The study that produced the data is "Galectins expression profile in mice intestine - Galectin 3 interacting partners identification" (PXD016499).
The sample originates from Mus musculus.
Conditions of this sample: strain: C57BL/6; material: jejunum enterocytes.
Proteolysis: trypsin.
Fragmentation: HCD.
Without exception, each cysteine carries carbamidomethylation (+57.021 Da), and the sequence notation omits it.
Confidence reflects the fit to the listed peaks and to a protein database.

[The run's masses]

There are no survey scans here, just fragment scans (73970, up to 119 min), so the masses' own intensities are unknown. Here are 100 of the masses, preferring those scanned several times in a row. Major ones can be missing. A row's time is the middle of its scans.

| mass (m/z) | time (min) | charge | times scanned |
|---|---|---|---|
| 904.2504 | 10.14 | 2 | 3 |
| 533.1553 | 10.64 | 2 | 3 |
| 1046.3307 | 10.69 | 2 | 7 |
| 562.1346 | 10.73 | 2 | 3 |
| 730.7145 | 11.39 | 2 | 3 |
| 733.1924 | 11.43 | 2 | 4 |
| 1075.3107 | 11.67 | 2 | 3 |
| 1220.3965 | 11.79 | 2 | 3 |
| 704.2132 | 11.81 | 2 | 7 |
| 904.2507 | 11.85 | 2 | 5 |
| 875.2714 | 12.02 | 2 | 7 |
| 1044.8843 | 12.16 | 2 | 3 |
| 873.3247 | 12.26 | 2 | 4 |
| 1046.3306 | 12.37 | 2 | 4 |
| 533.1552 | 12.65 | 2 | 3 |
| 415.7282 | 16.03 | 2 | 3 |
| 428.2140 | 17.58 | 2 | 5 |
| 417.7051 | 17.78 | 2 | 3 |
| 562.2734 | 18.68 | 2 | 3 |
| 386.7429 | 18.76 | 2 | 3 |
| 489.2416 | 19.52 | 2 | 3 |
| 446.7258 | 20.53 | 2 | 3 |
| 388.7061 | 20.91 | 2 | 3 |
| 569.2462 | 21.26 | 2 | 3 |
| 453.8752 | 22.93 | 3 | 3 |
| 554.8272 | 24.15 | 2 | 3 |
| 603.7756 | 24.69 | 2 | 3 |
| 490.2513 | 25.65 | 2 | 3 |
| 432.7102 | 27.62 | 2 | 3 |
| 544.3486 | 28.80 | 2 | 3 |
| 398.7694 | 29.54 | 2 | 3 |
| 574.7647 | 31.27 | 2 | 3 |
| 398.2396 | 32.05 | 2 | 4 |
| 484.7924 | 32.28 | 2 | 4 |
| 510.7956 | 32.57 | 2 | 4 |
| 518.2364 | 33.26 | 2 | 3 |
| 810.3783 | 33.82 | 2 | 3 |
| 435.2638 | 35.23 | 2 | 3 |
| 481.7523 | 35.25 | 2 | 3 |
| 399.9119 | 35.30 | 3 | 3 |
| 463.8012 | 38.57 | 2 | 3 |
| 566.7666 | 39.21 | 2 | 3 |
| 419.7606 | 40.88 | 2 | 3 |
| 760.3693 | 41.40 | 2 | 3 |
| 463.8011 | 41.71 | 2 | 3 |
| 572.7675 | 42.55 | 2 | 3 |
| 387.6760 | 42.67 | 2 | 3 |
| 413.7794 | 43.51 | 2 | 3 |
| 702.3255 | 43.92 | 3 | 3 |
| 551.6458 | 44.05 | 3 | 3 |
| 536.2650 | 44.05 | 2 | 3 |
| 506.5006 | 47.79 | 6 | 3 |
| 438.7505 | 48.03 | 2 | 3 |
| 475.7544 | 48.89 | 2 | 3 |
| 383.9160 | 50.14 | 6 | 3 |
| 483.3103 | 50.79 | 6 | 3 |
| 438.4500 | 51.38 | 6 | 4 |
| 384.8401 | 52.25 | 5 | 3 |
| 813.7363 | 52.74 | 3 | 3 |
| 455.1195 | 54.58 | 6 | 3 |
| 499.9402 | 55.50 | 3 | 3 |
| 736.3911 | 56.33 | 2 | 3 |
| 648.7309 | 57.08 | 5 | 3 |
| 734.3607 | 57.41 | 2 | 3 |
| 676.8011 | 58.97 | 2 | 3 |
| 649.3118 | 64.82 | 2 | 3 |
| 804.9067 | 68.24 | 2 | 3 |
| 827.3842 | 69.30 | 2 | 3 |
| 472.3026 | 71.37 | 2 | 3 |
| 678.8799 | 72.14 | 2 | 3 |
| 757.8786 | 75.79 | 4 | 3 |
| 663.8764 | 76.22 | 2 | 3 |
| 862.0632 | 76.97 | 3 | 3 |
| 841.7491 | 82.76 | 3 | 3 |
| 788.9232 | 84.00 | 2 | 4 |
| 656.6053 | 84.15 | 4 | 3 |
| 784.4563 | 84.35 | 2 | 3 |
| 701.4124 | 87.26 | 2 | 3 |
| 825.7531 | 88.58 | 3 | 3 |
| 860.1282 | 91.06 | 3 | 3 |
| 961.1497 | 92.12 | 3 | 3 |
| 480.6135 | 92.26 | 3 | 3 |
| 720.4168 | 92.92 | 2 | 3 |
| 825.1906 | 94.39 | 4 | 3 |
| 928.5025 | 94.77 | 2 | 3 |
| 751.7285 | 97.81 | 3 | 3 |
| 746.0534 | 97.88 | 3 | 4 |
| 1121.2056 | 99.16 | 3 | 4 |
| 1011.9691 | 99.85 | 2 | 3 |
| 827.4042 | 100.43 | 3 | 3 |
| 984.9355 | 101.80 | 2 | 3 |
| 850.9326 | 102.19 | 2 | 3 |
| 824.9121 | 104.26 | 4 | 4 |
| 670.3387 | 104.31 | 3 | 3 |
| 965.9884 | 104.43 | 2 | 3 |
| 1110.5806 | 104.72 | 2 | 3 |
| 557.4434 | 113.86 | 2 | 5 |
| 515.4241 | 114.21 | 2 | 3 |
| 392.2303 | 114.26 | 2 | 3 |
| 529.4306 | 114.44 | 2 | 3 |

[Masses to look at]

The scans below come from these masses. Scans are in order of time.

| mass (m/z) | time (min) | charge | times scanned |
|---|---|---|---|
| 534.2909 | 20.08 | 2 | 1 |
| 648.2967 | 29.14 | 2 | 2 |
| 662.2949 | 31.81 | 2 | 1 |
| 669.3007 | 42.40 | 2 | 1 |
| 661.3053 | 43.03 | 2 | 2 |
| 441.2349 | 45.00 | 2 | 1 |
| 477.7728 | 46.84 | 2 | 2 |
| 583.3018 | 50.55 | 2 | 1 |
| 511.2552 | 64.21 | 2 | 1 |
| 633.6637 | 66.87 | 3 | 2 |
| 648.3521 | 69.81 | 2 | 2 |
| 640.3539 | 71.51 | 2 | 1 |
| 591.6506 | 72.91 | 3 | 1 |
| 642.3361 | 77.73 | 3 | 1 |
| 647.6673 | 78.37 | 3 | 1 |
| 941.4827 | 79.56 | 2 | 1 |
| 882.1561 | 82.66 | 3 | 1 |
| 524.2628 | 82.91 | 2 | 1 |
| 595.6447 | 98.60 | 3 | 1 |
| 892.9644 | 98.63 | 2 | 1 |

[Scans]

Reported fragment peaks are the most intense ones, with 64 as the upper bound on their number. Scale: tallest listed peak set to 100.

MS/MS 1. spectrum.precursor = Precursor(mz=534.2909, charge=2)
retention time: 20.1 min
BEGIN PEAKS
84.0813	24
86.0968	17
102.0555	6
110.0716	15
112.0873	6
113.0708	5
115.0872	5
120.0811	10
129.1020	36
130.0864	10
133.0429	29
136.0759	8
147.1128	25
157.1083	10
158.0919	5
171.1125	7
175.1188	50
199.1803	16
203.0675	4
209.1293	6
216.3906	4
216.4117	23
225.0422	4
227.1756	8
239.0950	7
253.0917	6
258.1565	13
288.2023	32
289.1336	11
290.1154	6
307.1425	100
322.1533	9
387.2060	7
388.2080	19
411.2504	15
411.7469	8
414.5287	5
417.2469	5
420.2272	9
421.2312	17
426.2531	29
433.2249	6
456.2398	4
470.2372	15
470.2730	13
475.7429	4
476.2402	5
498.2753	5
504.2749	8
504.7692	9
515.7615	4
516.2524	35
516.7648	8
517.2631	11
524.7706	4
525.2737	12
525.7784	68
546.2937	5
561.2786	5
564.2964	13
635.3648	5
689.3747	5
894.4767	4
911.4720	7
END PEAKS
Best hit: RFEQKGFR [fairly high, 95%]
Marked peaks: {"y1 +R": 175.1188, "y5": 635.3648, "y7 +FE": 911.4720, "y7++": 456.2398, "b3 +RFE": 433.2249, "b4 +Q": 561.2786, "b5 +K": 689.3747, "y1-H2O": 157.1083, "y1-NH3": 158.0919, "p-NH3++": 525.7784, "Imm-K-NH3": 84.0813, "Imm-E": 102.0555, "Imm-R-NH3": 112.0873, "Imm-F": 120.0811}

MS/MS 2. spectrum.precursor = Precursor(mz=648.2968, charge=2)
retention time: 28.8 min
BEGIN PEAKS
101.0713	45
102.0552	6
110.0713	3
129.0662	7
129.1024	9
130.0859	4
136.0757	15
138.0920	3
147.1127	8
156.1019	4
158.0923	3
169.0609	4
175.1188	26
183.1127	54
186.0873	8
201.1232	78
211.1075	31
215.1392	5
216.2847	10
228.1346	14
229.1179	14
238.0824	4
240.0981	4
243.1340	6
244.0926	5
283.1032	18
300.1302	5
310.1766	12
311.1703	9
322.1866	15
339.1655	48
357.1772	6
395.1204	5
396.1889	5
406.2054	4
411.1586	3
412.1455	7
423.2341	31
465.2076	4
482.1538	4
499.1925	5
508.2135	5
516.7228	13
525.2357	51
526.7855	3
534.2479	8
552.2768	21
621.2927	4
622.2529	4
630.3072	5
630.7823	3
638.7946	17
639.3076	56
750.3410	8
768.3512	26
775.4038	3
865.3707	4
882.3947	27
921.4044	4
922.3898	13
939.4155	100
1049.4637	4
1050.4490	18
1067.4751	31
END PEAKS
Best hit: EVQGNESETFR [high, 99%]
Marked peaks: {"y1 +R": 175.1188, "y2 +F": 322.1866, "y3 +T": 423.2341, "y4 +E": 552.2768, "y5 +S": 639.3076, "y6 +E": 768.3512, "y7 +N": 882.3947, "y8 +G": 939.4155, "y9 +Q": 1067.4751, "b2 +EV": 229.1179, "b3 +Q": 357.1772, "y1-NH3": 158.0923, "y3-NH3": 406.2054, "y5-H2O": 621.2927, "y6-H2O": 750.3410, "y7-NH3": 865.3707, "y8-H2O": 921.4044, "y8-NH3": 922.3898, "y9-H2O": 1049.4637, "y9-NH3": 1050.4490, "y9-H2O++": 525.2357, "b2-H2O": 211.1075, "b3-H2O": 339.1655, "b4-H2O": 396.1889, "a1": 102.0552, "a2": 201.1232, "int(QG)": 186.0873, "int(VQ)": 228.1346, "int(NE)": 244.0926, "int(QGN)": 300.1302, "Imm-Q": 101.0713}

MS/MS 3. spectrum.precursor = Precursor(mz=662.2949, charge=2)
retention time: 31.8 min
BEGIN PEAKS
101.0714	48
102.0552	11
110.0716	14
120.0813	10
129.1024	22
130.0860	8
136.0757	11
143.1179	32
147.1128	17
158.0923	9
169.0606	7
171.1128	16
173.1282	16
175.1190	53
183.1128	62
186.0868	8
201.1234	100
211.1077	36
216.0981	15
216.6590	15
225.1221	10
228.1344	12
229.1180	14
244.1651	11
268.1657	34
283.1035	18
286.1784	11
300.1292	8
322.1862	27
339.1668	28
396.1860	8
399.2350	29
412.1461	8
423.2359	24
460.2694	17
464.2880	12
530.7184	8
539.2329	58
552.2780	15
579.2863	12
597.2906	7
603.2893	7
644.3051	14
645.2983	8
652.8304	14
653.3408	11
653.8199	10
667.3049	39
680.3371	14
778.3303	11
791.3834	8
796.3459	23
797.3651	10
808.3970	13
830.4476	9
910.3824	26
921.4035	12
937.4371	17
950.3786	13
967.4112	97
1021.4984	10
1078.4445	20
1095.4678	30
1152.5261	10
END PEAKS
Against scan 2, the neutral mass is about 28.00 Da heavier. Recurring here: that scan's b2, y1, y2, y3 and y4. Shifted by that mass: that scan's y5 to 667.3049, y6 to 796.3459, y7 to 910.3824, y8 to 967.4112, y9 to 1095.4678.
Best hit: EVQGNES[Formyl]ETFR [fairly high, 90%]
Marked peaks: {"y1 +R": 175.1190, "y2 +F": 322.1862, "y3 +T": 423.2359, "y4 +E": 552.2780, "y5 +S[Formyl]": 667.3049, "y6 +E": 796.3459, "y7 +N": 910.3824, "y8 +G": 967.4112, "y9 +Q": 1095.4678, "b2 +EV": 229.1180, "y1-NH3": 158.0923, "y6-H2O": 778.3303, "y8-NH3": 950.3786, "y9-NH3": 1078.4445, "y9-H2O++": 539.2329, "b2-H2O": 211.1077, "b3-H2O": 339.1668, "b4-H2O": 396.1860, "a1": 102.0552, "a2": 201.1234, "int(QG)": 186.0868, "int(VQ)": 228.1344, "int(QGN)": 300.1292, "Imm-Q": 101.0714, "Imm-F": 120.0813}

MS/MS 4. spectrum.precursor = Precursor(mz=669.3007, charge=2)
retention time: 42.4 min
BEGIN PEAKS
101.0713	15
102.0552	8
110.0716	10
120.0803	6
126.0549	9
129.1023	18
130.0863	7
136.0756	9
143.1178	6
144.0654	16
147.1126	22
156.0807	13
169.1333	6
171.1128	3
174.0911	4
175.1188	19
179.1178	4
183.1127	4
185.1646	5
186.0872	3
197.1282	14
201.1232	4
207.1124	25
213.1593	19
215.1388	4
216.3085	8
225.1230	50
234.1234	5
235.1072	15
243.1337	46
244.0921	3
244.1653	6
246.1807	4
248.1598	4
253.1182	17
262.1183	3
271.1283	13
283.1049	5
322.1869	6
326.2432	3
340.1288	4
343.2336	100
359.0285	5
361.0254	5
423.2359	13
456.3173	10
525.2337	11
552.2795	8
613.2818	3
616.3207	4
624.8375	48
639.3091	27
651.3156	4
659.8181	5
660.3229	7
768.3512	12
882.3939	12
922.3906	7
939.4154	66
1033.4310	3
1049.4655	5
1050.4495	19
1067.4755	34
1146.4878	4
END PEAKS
Relative to scan 2, this peptide measures about 42.01 Da heavier. Shared peaks include that scan's y2, y3, y4, y5, y6, y7, y8 and y9. Moved by the same mass: scan 2's b2 to 271.1283.
Best hit: [Acetyl]-EVQGNESETFR [medium, 75%]; something unlisted [very low, 25%]
Marked peaks: {"y1 +R": 175.1188, "y2 +F": 322.1869, "y3 +T": 423.2359, "y4 +E": 552.2795, "y5 +S": 639.3091, "y6 +E": 768.3512, "y7 +N": 882.3939, "y8 +G": 939.4154, "y9 +Q": 1067.4755, "b2 +[Acetyl]-EV": 271.1283, "y8-NH3": 922.3906, "y9-H2O": 1049.4655, "y9-NH3": 1050.4495, "y9-H2O++": 525.2337, "b2-H2O": 253.1182, "a1": 144.0654, "a2": 243.1337, "Imm-Q": 101.0713, "Imm-E": 102.0552, "Imm-F": 120.0803}

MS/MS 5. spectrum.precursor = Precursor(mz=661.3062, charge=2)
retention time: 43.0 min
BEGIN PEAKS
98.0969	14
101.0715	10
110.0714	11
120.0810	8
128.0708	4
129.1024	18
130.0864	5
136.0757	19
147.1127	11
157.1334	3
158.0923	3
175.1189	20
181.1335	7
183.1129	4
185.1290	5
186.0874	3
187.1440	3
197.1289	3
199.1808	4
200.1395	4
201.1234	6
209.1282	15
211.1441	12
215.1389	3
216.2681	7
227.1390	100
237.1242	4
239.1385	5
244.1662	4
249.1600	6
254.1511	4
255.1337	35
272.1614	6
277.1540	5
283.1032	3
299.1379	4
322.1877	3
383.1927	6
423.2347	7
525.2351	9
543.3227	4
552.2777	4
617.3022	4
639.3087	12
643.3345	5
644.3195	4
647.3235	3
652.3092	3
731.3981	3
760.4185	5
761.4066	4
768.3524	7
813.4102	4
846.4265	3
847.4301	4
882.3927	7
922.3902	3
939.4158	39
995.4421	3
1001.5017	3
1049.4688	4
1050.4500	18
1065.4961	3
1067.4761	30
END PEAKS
Relative to scan 2, this peptide measures about 26.02 Da heavier. Shared peaks include that scan's y2, y3, y4, y5, y6, y7, y8 and y9. Shifted by that mass: scan 2's b2 to 255.1337, b3 to 383.1927.
Best hit: [Delta:H(2)C(2)]-EVQGNESETFR [fairly high, 85%]; something unlisted [very low, 15%]
Marked peaks: {"y1 +R": 175.1189, "y2 +F": 322.1877, "y3 +T": 423.2347, "y4 +E": 552.2777, "y5 +S": 639.3087, "y6 +E": 768.3524, "y7 +N": 882.3927, "y8 +G": 939.4158, "y9 +Q": 1067.4761, "b2 +[Delta:H(2)C(2)]-EV": 255.1337, "b3 +Q": 383.1927, "y1-NH3": 158.0923, "y8-NH3": 922.3902, "y9-H2O": 1049.4688, "y9-NH3": 1050.4500, "y9-H2O++": 525.2351, "b2-H2O": 237.1242, "a1": 128.0708, "a2": 227.1390, "int(QG)": 186.0874, "Imm-Q": 101.0715, "Imm-F": 120.0810}

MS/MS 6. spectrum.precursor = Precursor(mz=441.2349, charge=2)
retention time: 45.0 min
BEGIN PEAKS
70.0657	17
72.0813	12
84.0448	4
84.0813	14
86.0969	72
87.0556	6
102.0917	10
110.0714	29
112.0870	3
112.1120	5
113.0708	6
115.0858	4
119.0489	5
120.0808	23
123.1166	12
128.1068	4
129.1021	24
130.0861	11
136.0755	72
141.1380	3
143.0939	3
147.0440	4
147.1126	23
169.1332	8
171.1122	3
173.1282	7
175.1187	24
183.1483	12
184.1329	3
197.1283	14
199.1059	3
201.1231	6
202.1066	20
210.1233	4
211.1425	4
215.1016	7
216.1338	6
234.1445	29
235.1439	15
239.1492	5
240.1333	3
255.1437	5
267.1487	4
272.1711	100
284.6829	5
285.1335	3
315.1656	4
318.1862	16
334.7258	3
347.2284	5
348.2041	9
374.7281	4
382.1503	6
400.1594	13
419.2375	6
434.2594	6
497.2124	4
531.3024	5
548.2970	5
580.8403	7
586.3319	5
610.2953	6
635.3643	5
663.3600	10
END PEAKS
Best hit: [Delta:H(2)C(2)]-LAHFDPR [medium, 80%]; something unlisted [very low, 20%]
Marked peaks: {"y1 +R": 175.1187, "y2 +P": 272.1711, "b2 +[Delta:H(2)C(2)]-LA": 211.1425, "b3 +H": 348.2041, "b5 +FD": 610.2953, "y2-NH3": 255.1437, "a1": 112.1120, "a2": 183.1483, "int(HFD)": 400.1594, "int(HFDP)": 497.2124, "Imm-P": 70.0657, "Imm-L/I": 86.0969, "Imm-H": 110.0714, "Imm-R-NH3": 112.0870, "Imm-F": 120.0808}

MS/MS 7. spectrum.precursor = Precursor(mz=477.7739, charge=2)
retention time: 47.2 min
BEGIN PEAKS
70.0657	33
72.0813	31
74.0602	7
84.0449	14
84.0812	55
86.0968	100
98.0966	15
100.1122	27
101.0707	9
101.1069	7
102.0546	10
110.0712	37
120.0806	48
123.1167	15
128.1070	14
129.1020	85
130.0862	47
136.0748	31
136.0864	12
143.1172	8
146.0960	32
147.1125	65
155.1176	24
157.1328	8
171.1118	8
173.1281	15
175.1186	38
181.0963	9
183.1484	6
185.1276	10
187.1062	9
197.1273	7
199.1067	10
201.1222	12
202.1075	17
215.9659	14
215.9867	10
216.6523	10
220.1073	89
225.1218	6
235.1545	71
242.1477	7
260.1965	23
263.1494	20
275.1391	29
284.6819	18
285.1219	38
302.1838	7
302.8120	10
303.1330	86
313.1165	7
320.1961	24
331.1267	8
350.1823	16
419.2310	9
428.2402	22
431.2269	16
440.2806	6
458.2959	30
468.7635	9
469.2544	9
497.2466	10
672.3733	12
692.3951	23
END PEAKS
Best hit: unassigned

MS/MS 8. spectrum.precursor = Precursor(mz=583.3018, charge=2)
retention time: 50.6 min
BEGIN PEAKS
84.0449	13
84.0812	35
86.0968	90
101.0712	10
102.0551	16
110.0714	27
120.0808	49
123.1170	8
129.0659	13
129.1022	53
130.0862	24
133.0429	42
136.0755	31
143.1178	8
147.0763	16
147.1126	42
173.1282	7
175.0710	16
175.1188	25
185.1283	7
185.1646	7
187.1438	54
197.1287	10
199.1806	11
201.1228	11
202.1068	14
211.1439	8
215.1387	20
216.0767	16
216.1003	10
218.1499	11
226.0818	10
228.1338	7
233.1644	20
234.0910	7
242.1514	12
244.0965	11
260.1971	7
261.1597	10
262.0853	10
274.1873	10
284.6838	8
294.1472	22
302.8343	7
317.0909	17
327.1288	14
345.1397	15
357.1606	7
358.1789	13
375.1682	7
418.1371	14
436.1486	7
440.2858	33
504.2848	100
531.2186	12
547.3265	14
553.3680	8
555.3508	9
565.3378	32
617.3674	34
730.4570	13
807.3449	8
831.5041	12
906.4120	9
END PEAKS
Best hit: SSCTIIPLM[Oxidation]K [high, 99%]
Marked peaks: {"y1 +K": 147.1126, "y2 +M[Oxidation]": 294.1472, "y4 +PL": 504.2848, "y5 +I": 617.3674, "y6 +I": 730.4570, "y7 +T": 831.5041, "b2 +SS": 175.0710, "b4 +CT": 436.1486, "y1-H2O": 129.1022, "y1-NH3": 130.0862, "y4-CH4SO": 440.2858, "y5-CH4SO": 553.3680, "b3-H2O": 317.0909, "b4-H2O": 418.1371, "b5-H2O": 531.2186, "a2": 147.0763, "int(CTI-H2O)": 357.1606, "int(PLM[Oxidation])": 358.1789, "int(CTI)": 375.1682, "Imm-K-NH3": 84.0812, "Imm-L/I": 86.0968, "Imm-C(cam)": 133.0429}

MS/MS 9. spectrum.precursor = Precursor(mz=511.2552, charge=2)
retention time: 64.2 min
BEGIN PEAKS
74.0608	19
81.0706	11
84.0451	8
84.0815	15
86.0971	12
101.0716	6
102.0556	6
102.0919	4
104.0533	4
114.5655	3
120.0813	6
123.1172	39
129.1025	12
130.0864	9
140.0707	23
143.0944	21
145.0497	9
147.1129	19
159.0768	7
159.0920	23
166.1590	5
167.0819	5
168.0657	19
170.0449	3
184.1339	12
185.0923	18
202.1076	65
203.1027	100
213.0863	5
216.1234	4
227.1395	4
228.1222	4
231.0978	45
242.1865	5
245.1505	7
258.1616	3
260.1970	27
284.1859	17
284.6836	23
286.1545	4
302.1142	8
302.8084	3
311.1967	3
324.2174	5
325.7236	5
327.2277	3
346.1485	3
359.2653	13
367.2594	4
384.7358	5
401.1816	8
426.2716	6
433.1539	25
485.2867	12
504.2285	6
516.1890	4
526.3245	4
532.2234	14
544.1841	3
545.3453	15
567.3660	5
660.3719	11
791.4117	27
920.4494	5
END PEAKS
Best hit: TEMDWVLK [high, 99%]
Marked peaks: {"y1 +K": 147.1129, "y2 +L": 260.1970, "y3 +V": 359.2653, "y4 +W": 545.3453, "y5 +D": 660.3719, "y6 +M": 791.4117, "y7 +E": 920.4494, "b2 +TE": 231.0978, "y1-H2O": 129.1025, "y1-NH3": 130.0864, "y2-H2O": 242.1865, "b2-H2O": 213.0863, "a1": 74.0608, "a2": 203.1027, "int(WV-CO)": 258.1616, "int(WV)": 286.1545, "int(DW)": 302.1142, "int(DWV)": 401.1816, "int(MDW)": 433.1539, "int(MDWV)": 532.2234, "Imm-E-H2O": 84.0451, "Imm-K-NH3": 84.0815, "Imm-L/I": 86.0971, "Imm-E": 102.0556, "Imm-M": 104.0533, "Imm-W": 159.0920}

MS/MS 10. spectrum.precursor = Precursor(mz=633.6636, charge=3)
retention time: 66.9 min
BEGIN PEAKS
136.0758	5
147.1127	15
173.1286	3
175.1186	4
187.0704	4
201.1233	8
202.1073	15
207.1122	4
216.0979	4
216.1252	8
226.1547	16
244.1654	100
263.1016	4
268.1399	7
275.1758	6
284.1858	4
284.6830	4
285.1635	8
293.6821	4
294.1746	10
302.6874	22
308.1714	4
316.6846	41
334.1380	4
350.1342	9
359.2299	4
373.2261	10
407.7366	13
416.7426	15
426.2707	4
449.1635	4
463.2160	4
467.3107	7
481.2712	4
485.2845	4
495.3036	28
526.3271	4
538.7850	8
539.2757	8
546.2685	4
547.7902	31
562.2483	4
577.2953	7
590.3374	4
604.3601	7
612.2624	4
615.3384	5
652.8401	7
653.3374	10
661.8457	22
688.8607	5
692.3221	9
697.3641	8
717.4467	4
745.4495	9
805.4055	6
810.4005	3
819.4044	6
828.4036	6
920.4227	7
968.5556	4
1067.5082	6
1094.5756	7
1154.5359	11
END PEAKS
Best hit: QRPIHLSFDIDAFDPK [high, 99%]
Marked peaks: {"y1 +K": 147.1127, "y2 +P": 244.1654, "y5 +AFD": 577.2953, "y6 +D": 692.3221, "y7 +I": 805.4055, "y9 +FD": 1067.5082, "y10 +S": 1154.5359, "b2 +QR": 285.1635, "b4 +PI": 495.3036, "b5++ +H": 316.6846, "b6 +L": 745.4495, "b6++": 373.2261, "b7++ +S": 416.7426, "b9 +FD": 1094.5756, "b9++": 547.7902, "b11++ +ID": 661.8457, "b12++ +A": 697.3641, "b14++ +FD": 828.4036, "y2-H2O": 226.1547, "b2-NH3": 268.1399, "b5-NH3": 615.3384, "b5-NH3++": 308.1714, "b7-H2O++": 407.7366, "b8-H2O++": 481.2712, "b9-H2O++": 538.7850, "b9-NH3++": 539.2757, "b11-H2O++": 652.8401, "b11-NH3++": 653.3374, "b14-H2O++": 819.4044, "a4": 467.3107, "a6": 717.4467, "int(LS-CO)": 173.1286, "int(DA)": 187.0704, "int(LS)": 201.1233, "int(FD)": 263.1016, "int(DAF)": 334.1380, "int(SFD)": 350.1342, "int(DAFD)": 449.1635, "int(LSFD)": 463.2160}

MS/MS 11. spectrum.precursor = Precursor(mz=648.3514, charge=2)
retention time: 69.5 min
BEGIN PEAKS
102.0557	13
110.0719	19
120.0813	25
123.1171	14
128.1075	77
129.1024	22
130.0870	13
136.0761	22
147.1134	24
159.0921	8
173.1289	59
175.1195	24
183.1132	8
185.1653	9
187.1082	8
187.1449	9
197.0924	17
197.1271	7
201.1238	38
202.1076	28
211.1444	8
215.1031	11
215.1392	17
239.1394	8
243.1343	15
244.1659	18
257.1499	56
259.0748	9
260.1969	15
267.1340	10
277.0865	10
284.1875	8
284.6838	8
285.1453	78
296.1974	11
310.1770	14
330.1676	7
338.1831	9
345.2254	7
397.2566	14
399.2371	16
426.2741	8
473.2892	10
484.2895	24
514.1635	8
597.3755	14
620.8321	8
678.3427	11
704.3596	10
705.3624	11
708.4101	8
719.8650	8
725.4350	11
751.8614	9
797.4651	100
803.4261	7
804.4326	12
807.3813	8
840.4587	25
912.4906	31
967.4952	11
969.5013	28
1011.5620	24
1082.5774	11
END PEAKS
Best hit: [Acetyl]-LEVDPNIQAVR [medium, 70%]; something unlisted [very low, 30%]
Marked peaks: {"y1 +R": 175.1195, "y3 +AV": 345.2254, "y4 +Q": 473.2892, "y7 +PNI": 797.4651, "y7++": 399.2371, "y8 +D": 912.4906, "y9 +V": 1011.5620, "b2 +[Acetyl]-LE": 285.1453, "b2-H2O": 267.1340, "a1": 128.1075, "a2": 257.1499, "Imm-E": 102.0557}

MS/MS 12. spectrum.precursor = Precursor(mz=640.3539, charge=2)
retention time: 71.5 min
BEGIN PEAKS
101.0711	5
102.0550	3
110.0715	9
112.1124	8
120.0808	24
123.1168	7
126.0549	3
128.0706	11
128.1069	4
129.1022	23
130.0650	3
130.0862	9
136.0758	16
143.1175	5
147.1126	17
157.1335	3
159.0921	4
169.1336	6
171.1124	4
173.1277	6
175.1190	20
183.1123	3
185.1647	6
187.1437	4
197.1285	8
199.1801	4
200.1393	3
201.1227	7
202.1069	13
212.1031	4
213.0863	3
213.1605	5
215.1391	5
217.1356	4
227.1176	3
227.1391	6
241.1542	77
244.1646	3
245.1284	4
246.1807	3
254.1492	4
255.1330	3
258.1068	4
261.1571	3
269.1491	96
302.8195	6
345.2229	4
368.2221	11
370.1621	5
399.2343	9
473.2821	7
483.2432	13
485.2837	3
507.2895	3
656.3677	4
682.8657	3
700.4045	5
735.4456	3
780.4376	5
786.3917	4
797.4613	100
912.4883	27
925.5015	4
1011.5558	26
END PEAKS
Best hit: [Delta:H(2)C(2)]-LEVDPNIQAVR [fairly high, 85%]; something unlisted [very low, 15%]
Marked peaks: {"y1 +R": 175.1190, "y3 +AV": 345.2229, "y4 +Q": 473.2821, "y6 +NI": 700.4045, "y7 +P": 797.4613, "y7++": 399.2343, "y8 +D": 912.4883, "y9 +V": 1011.5558, "b2 +[Delta:H(2)C(2)]-LE": 269.1491, "b4 +VD": 483.2432, "y7-NH3": 780.4376, "a1": 112.1124, "a2": 241.1542, "int(AV-CO)": 143.1175, "int(AV)": 171.1124, "int(PN)": 212.1031, "int(DP)": 213.0863, "Imm-Q": 101.0711, "Imm-E": 102.0550}

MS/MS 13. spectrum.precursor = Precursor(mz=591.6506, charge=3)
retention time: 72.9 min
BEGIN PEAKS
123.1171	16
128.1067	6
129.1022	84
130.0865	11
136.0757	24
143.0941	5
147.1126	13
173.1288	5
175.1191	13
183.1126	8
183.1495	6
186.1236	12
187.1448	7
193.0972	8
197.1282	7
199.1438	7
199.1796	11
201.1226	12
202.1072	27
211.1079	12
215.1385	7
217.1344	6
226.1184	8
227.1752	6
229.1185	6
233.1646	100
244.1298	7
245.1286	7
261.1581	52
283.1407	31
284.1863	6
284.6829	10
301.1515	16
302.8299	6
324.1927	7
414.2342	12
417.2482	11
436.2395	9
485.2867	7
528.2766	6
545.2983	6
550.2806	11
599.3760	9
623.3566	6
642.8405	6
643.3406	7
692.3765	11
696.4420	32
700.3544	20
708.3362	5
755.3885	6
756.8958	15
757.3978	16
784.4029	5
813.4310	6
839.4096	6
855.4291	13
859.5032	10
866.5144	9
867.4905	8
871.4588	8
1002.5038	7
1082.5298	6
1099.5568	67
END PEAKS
Best hit: FLIN[Deamidated]GKPFYFQGVNK [high, 98%]
Marked peaks: {"y1 +K": 147.1126, "y4 +GVN": 417.2482, "y5 +Q": 545.2983, "y6 +F": 692.3765, "y7 +Y": 855.4291, "y8 +F": 1002.5038, "y9 +P": 1099.5568, "y9++": 550.2806, "y11++ +GK": 642.8405, "y12++ +N[Deamidated]": 700.3544, "y14++ +LI": 813.4310, "b2 +FL": 261.1581, "b13++": 756.8958, "y1-H2O": 129.1022, "y1-NH3": 130.0865, "y2-NH3": 244.1298, "y9-NH3": 1082.5298, "b5-H2O": 528.2766, "a2": 233.1646, "int(GK)": 186.1236, "int(LI-CO)": 199.1796, "int(IN[Deamidated]-CO)": 201.1226, "int(PF-CO)": 217.1344, "int(LI)": 227.1752, "int(IN[Deamidated])": 229.1185, "int(PF)": 245.1286, "int(N[Deamidated]GK)": 301.1515, "int(IN[Deamidated]GK)": 414.2342, "Imm-Y": 136.0757, "y11++ isotope": 643.3406, "b13++ isotope": 757.3978}

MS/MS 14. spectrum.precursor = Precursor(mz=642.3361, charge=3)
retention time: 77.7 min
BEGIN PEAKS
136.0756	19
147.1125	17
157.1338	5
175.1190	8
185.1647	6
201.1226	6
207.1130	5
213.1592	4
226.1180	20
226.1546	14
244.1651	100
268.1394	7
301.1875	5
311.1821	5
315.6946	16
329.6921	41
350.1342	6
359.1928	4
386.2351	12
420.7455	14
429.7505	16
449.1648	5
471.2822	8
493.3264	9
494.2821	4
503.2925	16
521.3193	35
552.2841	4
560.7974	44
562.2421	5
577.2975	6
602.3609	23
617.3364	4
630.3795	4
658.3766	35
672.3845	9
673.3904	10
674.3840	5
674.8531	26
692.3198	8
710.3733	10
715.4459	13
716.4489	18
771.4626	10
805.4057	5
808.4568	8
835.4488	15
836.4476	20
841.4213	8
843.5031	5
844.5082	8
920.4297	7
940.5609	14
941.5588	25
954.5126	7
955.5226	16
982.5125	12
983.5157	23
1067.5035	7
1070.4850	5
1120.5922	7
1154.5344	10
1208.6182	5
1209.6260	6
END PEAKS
Against scan 10, the neutral mass is about 26.02 Da heavier. The peaks in common include that scan's y1, y2, y5, y6, y7, y9 and y10. Shifted by that mass, divided by the ion's charge: that scan's b2 to 311.1821, b4 to 521.3193, b5++ to 329.6921, b6 to 771.4626, b6++ to 386.2351.
Best hit: [Delta:H(2)C(2)]-QRPIHLSFDIDAFDPK [fairly high, 85%]; something unlisted [very low, 15%]
Marked peaks: {"y1 +K": 147.1125, "y2 +P": 244.1651, "y3 +D": 359.1928, "y5 +AF": 577.2975, "y6 +D": 692.3198, "y7 +I": 805.4057, "y8 +D": 920.4297, "y9 +F": 1067.5035, "y10 +S": 1154.5344, "b2 +[Delta:H(2)C(2)]-QR": 311.1821, "b4 +PI": 521.3193, "b5 +H": 658.3766, "b5++": 329.6921, "b6 +L": 771.4626, "b6++": 386.2351, "b7++ +S": 429.7505, "b9 +FD": 1120.5922, "b9++": 560.7974, "b10++ +I": 617.3364, "b11++ +D": 674.8531, "b12++ +A": 710.3733, "b14++ +FD": 841.4213, "y2-H2O": 226.1546, "b7-H2O++": 420.7455, "b8-H2O++": 494.2821, "b9-NH3++": 552.2841, "a4": 493.3264, "a5": 630.3795, "int(LS)": 201.1226, "int(SFD)": 350.1342, "int(DAFD)": 449.1648}

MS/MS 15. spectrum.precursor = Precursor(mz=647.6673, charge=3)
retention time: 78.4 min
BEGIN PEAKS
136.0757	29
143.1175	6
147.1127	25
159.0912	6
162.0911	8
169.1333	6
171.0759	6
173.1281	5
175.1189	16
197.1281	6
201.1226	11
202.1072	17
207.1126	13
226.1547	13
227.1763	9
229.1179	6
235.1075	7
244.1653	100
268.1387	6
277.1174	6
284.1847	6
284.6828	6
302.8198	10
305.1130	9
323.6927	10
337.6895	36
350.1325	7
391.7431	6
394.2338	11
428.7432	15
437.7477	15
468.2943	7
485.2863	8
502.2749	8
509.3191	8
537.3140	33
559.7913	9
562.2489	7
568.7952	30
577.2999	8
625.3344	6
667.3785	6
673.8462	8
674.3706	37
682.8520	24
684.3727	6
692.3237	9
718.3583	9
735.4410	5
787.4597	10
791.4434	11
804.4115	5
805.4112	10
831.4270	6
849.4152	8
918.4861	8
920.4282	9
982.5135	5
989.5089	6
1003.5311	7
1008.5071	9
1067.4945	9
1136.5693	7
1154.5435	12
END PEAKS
Compared with scan 10, the neutral mass is about 42.01 Da heavier. Recurring here: that scan's y1, y2, y5, y6, y7, y9 and y10. Moved by the same mass, divided by the ion's charge: scan 10's b4 to 537.3140, b5++ to 337.6895, b6 to 787.4597, b6++ to 394.2338, b7++ to 437.7477.
Best hit: [Acetyl]-QRPIHLSFDIDAFDPK [fairly high, 85%]; something unlisted [very low, 15%]
Marked peaks: {"y1 +K": 147.1127, "y2 +P": 244.1653, "y5 +AFD": 577.2999, "y6 +D": 692.3237, "y7 +I": 805.4112, "y8 +D": 920.4282, "y9 +F": 1067.4945, "y10 +S": 1154.5435, "b1 +[Acetyl]-Q": 171.0759, "b4 +RPI": 537.3140, "b5 +H": 674.3706, "b5++": 337.6895, "b6 +L": 787.4597, "b6++": 394.2338, "b7++ +S": 437.7477, "b9 +FD": 1136.5693, "b9++": 568.7952, "b10++ +I": 625.3344, "b11++ +D": 682.8520, "b12++ +A": 718.3583, "b14++ +FD": 849.4152, "y2-H2O": 226.1547, "b7-H2O++": 428.7432, "b8-H2O": 1003.5311, "b8-H2O++": 502.2749, "b9-H2O++": 559.7913, "b11-H2O++": 673.8462, "a4": 509.3191, "int(LS-CO)": 173.1281, "int(LS)": 201.1226, "int(SF-CO)": 207.1126, "int(DI)": 229.1179, "int(SF)": 235.1075, "int(SFD)": 350.1325}

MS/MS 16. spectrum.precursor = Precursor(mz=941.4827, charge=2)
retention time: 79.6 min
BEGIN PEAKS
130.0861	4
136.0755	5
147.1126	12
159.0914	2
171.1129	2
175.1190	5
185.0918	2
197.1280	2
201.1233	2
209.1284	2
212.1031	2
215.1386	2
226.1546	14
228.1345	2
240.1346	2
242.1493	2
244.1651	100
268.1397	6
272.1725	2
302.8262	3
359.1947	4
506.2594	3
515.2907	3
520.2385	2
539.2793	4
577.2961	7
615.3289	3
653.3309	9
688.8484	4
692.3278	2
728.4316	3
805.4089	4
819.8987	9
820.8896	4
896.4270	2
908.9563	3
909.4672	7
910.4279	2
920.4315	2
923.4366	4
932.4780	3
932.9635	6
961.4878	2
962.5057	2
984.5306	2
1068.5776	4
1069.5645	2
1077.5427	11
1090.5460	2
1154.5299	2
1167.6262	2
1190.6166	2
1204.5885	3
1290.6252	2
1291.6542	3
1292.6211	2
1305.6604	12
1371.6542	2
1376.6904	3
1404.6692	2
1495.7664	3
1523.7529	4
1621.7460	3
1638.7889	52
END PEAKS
Compared with scan 10, the neutral mass is about 17.02 Da lighter. The peaks in common include that scan's y1, y2, y5, y6, y7 and y10. Moved by the same mass, divided by the ion's charge: scan 10's b2 to 268.1397, b9 to 1077.5427, b9++ to 539.2793, b11++ to 653.3309, b12++ to 688.8484.
Best hit: [Gln->pyro-Glu]-QRPIHLSFDIDAFDPK [high, 99%]
Marked peaks: {"y1 +K": 147.1126, "y2 +P": 244.1651, "y3 +D": 359.1947, "y4 +F": 506.2594, "y5 +A": 577.2961, "y6 +D": 692.3278, "y7 +I": 805.4089, "y8 +D": 920.4315, "y10 +SF": 1154.5299, "y12 +HL": 1404.6692, "b2 +[Gln->pyro-Glu]-QR": 268.1397, "b5 +PIH": 615.3289, "b8 +LSF": 962.5057, "b9 +D": 1077.5427, "b9++": 539.2793, "b10 +I": 1190.6166, "b11 +D": 1305.6604, "b11++": 653.3309, "b12 +A": 1376.6904, "b12++": 688.8484, "b13 +F": 1523.7529, "b14 +D": 1638.7889, "b14++": 819.8987, "y1-NH3": 130.0861, "y2-H2O": 226.1546, "b14-NH3": 1621.7460, "a13": 1495.7664, "p-H2O++": 932.4780, "p-NH3++": 932.9635, "int(LS)": 201.1233}

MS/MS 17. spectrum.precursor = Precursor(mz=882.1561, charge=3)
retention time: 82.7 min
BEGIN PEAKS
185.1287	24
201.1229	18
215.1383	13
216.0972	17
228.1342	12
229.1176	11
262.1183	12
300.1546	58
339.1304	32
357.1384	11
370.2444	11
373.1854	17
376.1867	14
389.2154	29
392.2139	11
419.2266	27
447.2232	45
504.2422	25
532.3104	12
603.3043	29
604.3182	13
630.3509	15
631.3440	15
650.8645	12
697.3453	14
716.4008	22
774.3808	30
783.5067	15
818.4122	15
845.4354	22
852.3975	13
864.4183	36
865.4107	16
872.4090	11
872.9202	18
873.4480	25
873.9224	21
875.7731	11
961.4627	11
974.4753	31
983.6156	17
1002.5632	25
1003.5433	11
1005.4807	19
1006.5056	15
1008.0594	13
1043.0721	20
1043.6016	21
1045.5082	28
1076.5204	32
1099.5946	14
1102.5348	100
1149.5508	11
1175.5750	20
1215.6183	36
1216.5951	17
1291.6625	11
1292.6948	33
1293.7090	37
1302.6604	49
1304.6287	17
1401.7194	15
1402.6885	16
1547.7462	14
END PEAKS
Best hit: ALDFIASKGVKLVSIGAEEIVDGNAK [high, 99%]
Marked peaks: {"y4": 389.2154, "y5 +D": 504.2422, "y6 +V": 603.3043, "y7 +I": 716.4008, "y8 +E": 845.4354, "y9 +E": 974.4753, "y10 +A": 1045.5082, "y11 +G": 1102.5348, "y12 +I": 1215.6183, "y13 +S": 1302.6604, "y14 +V": 1401.7194, "y21++": 1043.0721, "b2 +AL": 185.1287, "b3 +D": 300.1546, "b4 +F": 447.2232, "b6 +IA": 631.3440, "b10": 1002.5632, "y2-NH3": 201.1229, "a4": 419.2266, "int(LD)": 229.1176, "int(LDF)": 376.1867}

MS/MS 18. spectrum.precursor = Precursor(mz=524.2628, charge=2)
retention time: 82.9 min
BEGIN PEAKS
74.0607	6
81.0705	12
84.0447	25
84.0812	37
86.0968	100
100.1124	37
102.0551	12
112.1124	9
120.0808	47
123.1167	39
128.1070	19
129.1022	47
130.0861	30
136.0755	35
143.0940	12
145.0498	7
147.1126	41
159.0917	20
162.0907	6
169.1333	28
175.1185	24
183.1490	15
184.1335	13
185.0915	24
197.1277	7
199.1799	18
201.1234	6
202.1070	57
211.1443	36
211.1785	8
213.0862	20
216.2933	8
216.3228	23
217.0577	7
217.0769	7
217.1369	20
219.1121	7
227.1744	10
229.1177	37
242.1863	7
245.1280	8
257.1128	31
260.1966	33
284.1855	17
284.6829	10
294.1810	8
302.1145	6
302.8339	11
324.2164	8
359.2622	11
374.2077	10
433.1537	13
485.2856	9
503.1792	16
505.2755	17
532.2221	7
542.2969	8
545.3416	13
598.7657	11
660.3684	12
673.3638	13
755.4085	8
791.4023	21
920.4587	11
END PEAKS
Relative to scan 9, the neutral mass is about 26.02 Da heavier. Recurring here: scan 9's y1, y2, y3, y4, y5, y6 and y7. Moved by the same mass: that scan's b2 to 257.1128.
Best hit: [Delta:H(2)C(2)]-TEMDWVLK [fairly high, 90%]
Marked peaks: {"y1 +K": 147.1126, "y2 +L": 260.1966, "y3 +V": 359.2622, "y4 +W": 545.3416, "y5 +D": 660.3684, "y6 +M": 791.4023, "y7 +E": 920.4587, "b2 +[Delta:H(2)C(2)]-TE": 257.1128, "b4 +MD": 503.1792, "y1-H2O": 129.1022, "y1-NH3": 130.0861, "y2-H2O": 242.1863, "a2": 229.1177, "int(MDW)": 433.1537, "int(MDWV)": 532.2221, "Imm-T": 74.0607, "Imm-E-H2O": 84.0447, "Imm-K-NH3": 84.0812, "Imm-L/I": 86.0968, "Imm-E": 102.0551, "Imm-W": 159.0917}

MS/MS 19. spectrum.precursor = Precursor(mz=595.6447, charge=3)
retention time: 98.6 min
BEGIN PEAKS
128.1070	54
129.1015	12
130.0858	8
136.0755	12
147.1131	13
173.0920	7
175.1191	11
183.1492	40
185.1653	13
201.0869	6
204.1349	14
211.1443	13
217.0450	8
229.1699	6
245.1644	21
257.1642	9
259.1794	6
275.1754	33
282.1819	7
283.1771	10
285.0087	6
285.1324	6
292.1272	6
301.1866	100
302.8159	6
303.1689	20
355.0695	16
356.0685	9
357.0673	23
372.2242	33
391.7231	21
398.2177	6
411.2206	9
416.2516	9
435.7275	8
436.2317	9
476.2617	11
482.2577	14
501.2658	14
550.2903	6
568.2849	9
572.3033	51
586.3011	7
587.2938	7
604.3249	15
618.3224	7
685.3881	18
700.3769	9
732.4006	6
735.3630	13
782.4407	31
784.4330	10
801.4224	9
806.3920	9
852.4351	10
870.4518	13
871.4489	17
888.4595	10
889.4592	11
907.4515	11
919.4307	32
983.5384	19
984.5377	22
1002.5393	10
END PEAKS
Best hit: LVYQNIFTAMQAMVR [fairly high, 90%]
Marked peaks: {"y1 +R": 175.1191, "y4 +AMV": 476.2617, "y5 +Q": 604.3249, "y6 +M": 735.3630, "y7 +A": 806.3920, "y8 +T": 907.4515, "b5": 618.3224, "y2-NH3": 257.1642, "y5-NH3": 587.2938, "a2": 185.1653, "Imm-Y": 136.0755}

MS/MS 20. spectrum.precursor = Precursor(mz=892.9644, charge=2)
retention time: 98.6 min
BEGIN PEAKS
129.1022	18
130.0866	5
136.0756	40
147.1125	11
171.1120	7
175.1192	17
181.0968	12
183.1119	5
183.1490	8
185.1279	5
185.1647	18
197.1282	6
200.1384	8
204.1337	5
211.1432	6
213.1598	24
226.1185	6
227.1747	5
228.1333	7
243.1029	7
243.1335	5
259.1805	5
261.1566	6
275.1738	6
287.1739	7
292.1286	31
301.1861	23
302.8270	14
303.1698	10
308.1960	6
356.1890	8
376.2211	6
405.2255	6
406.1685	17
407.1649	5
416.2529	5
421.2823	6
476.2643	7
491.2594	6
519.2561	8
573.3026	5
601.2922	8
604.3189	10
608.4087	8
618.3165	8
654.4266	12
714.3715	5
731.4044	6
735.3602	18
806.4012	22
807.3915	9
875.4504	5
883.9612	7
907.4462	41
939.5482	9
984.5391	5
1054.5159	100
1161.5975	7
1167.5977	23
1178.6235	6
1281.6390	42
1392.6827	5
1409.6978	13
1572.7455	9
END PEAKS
The same neutral mass as scan 19, at another charge and at about the same time. Recurring here: that scan's b5, y1, y4, y5, y6, y7 and y8.
Best hit: LVYQNIFTAMQAMVR [high, 99%]
Marked peaks: {"y1 +R": 175.1192, "y3 +MV": 405.2255, "y4 +A": 476.2643, "y5 +Q": 604.3189, "y6 +M": 735.3602, "y7 +A": 806.4012, "y8 +T": 907.4462, "y9 +F": 1054.5159, "y10 +I": 1167.5977, "y11 +N": 1281.6390, "y12 +Q": 1409.6978, "y13 +Y": 1572.7455, "b2 +LV": 213.1598, "b3 +Y": 376.2211, "b5 +QN": 618.3165, "b6 +I": 731.4044, "y12-NH3": 1392.6827, "b5-NH3": 601.2922, "b6-NH3": 714.3715, "a2": 185.1647, "p-H2O++": 883.9612, "int(NI-CO)": 200.1384, "int(NI)": 228.1333, "int(IF)": 261.1566, "int(YQ)": 292.1286, "int(QNI)": 356.1890, "int(YQN)": 406.1685, "int(YQNI)": 519.2561, "Imm-Y": 136.0756}

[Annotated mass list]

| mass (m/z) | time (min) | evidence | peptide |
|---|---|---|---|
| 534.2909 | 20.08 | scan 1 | RFEQKGFR |
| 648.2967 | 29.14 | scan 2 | EVQGNESETFR |
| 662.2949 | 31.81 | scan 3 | EVQGNES[Formyl]ETFR |
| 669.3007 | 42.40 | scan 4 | [Acetyl]-EVQGNESETFR (uncertain) |
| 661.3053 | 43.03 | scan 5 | [Delta:H(2)C(2)]-EVQGNESETFR |
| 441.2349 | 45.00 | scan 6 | [Delta:H(2)C(2)]-LAHFDPR (uncertain) |
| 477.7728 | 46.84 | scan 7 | no label |
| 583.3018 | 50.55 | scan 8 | SSCTIIPLM[Oxidation]K |
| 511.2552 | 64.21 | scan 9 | TEMDWVLK |
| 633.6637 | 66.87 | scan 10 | QRPIHLSFDIDAFDPK |
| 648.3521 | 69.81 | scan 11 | [Acetyl]-LEVDPNIQAVR (uncertain) |
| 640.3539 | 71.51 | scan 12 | [Delta:H(2)C(2)]-LEVDPNIQAVR |
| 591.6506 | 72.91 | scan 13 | FLIN[Deamidated]GKPFYFQGVNK |
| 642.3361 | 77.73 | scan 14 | [Delta:H(2)C(2)]-QRPIHLSFDIDAFDPK |
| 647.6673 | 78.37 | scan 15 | [Acetyl]-QRPIHLSFDIDAFDPK |
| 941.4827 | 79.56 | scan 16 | [Gln->pyro-Glu]-QRPIHLSFDIDAFDPK |
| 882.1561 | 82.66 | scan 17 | ALDFIASKGVKLVSIGAEEIVDGNAK |
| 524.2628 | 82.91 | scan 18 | [Delta:H(2)C(2)]-TEMDWVLK |
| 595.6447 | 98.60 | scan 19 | LVYQNIFTAMQAMVR |
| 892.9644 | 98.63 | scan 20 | LVYQNIFTAMQAMVR |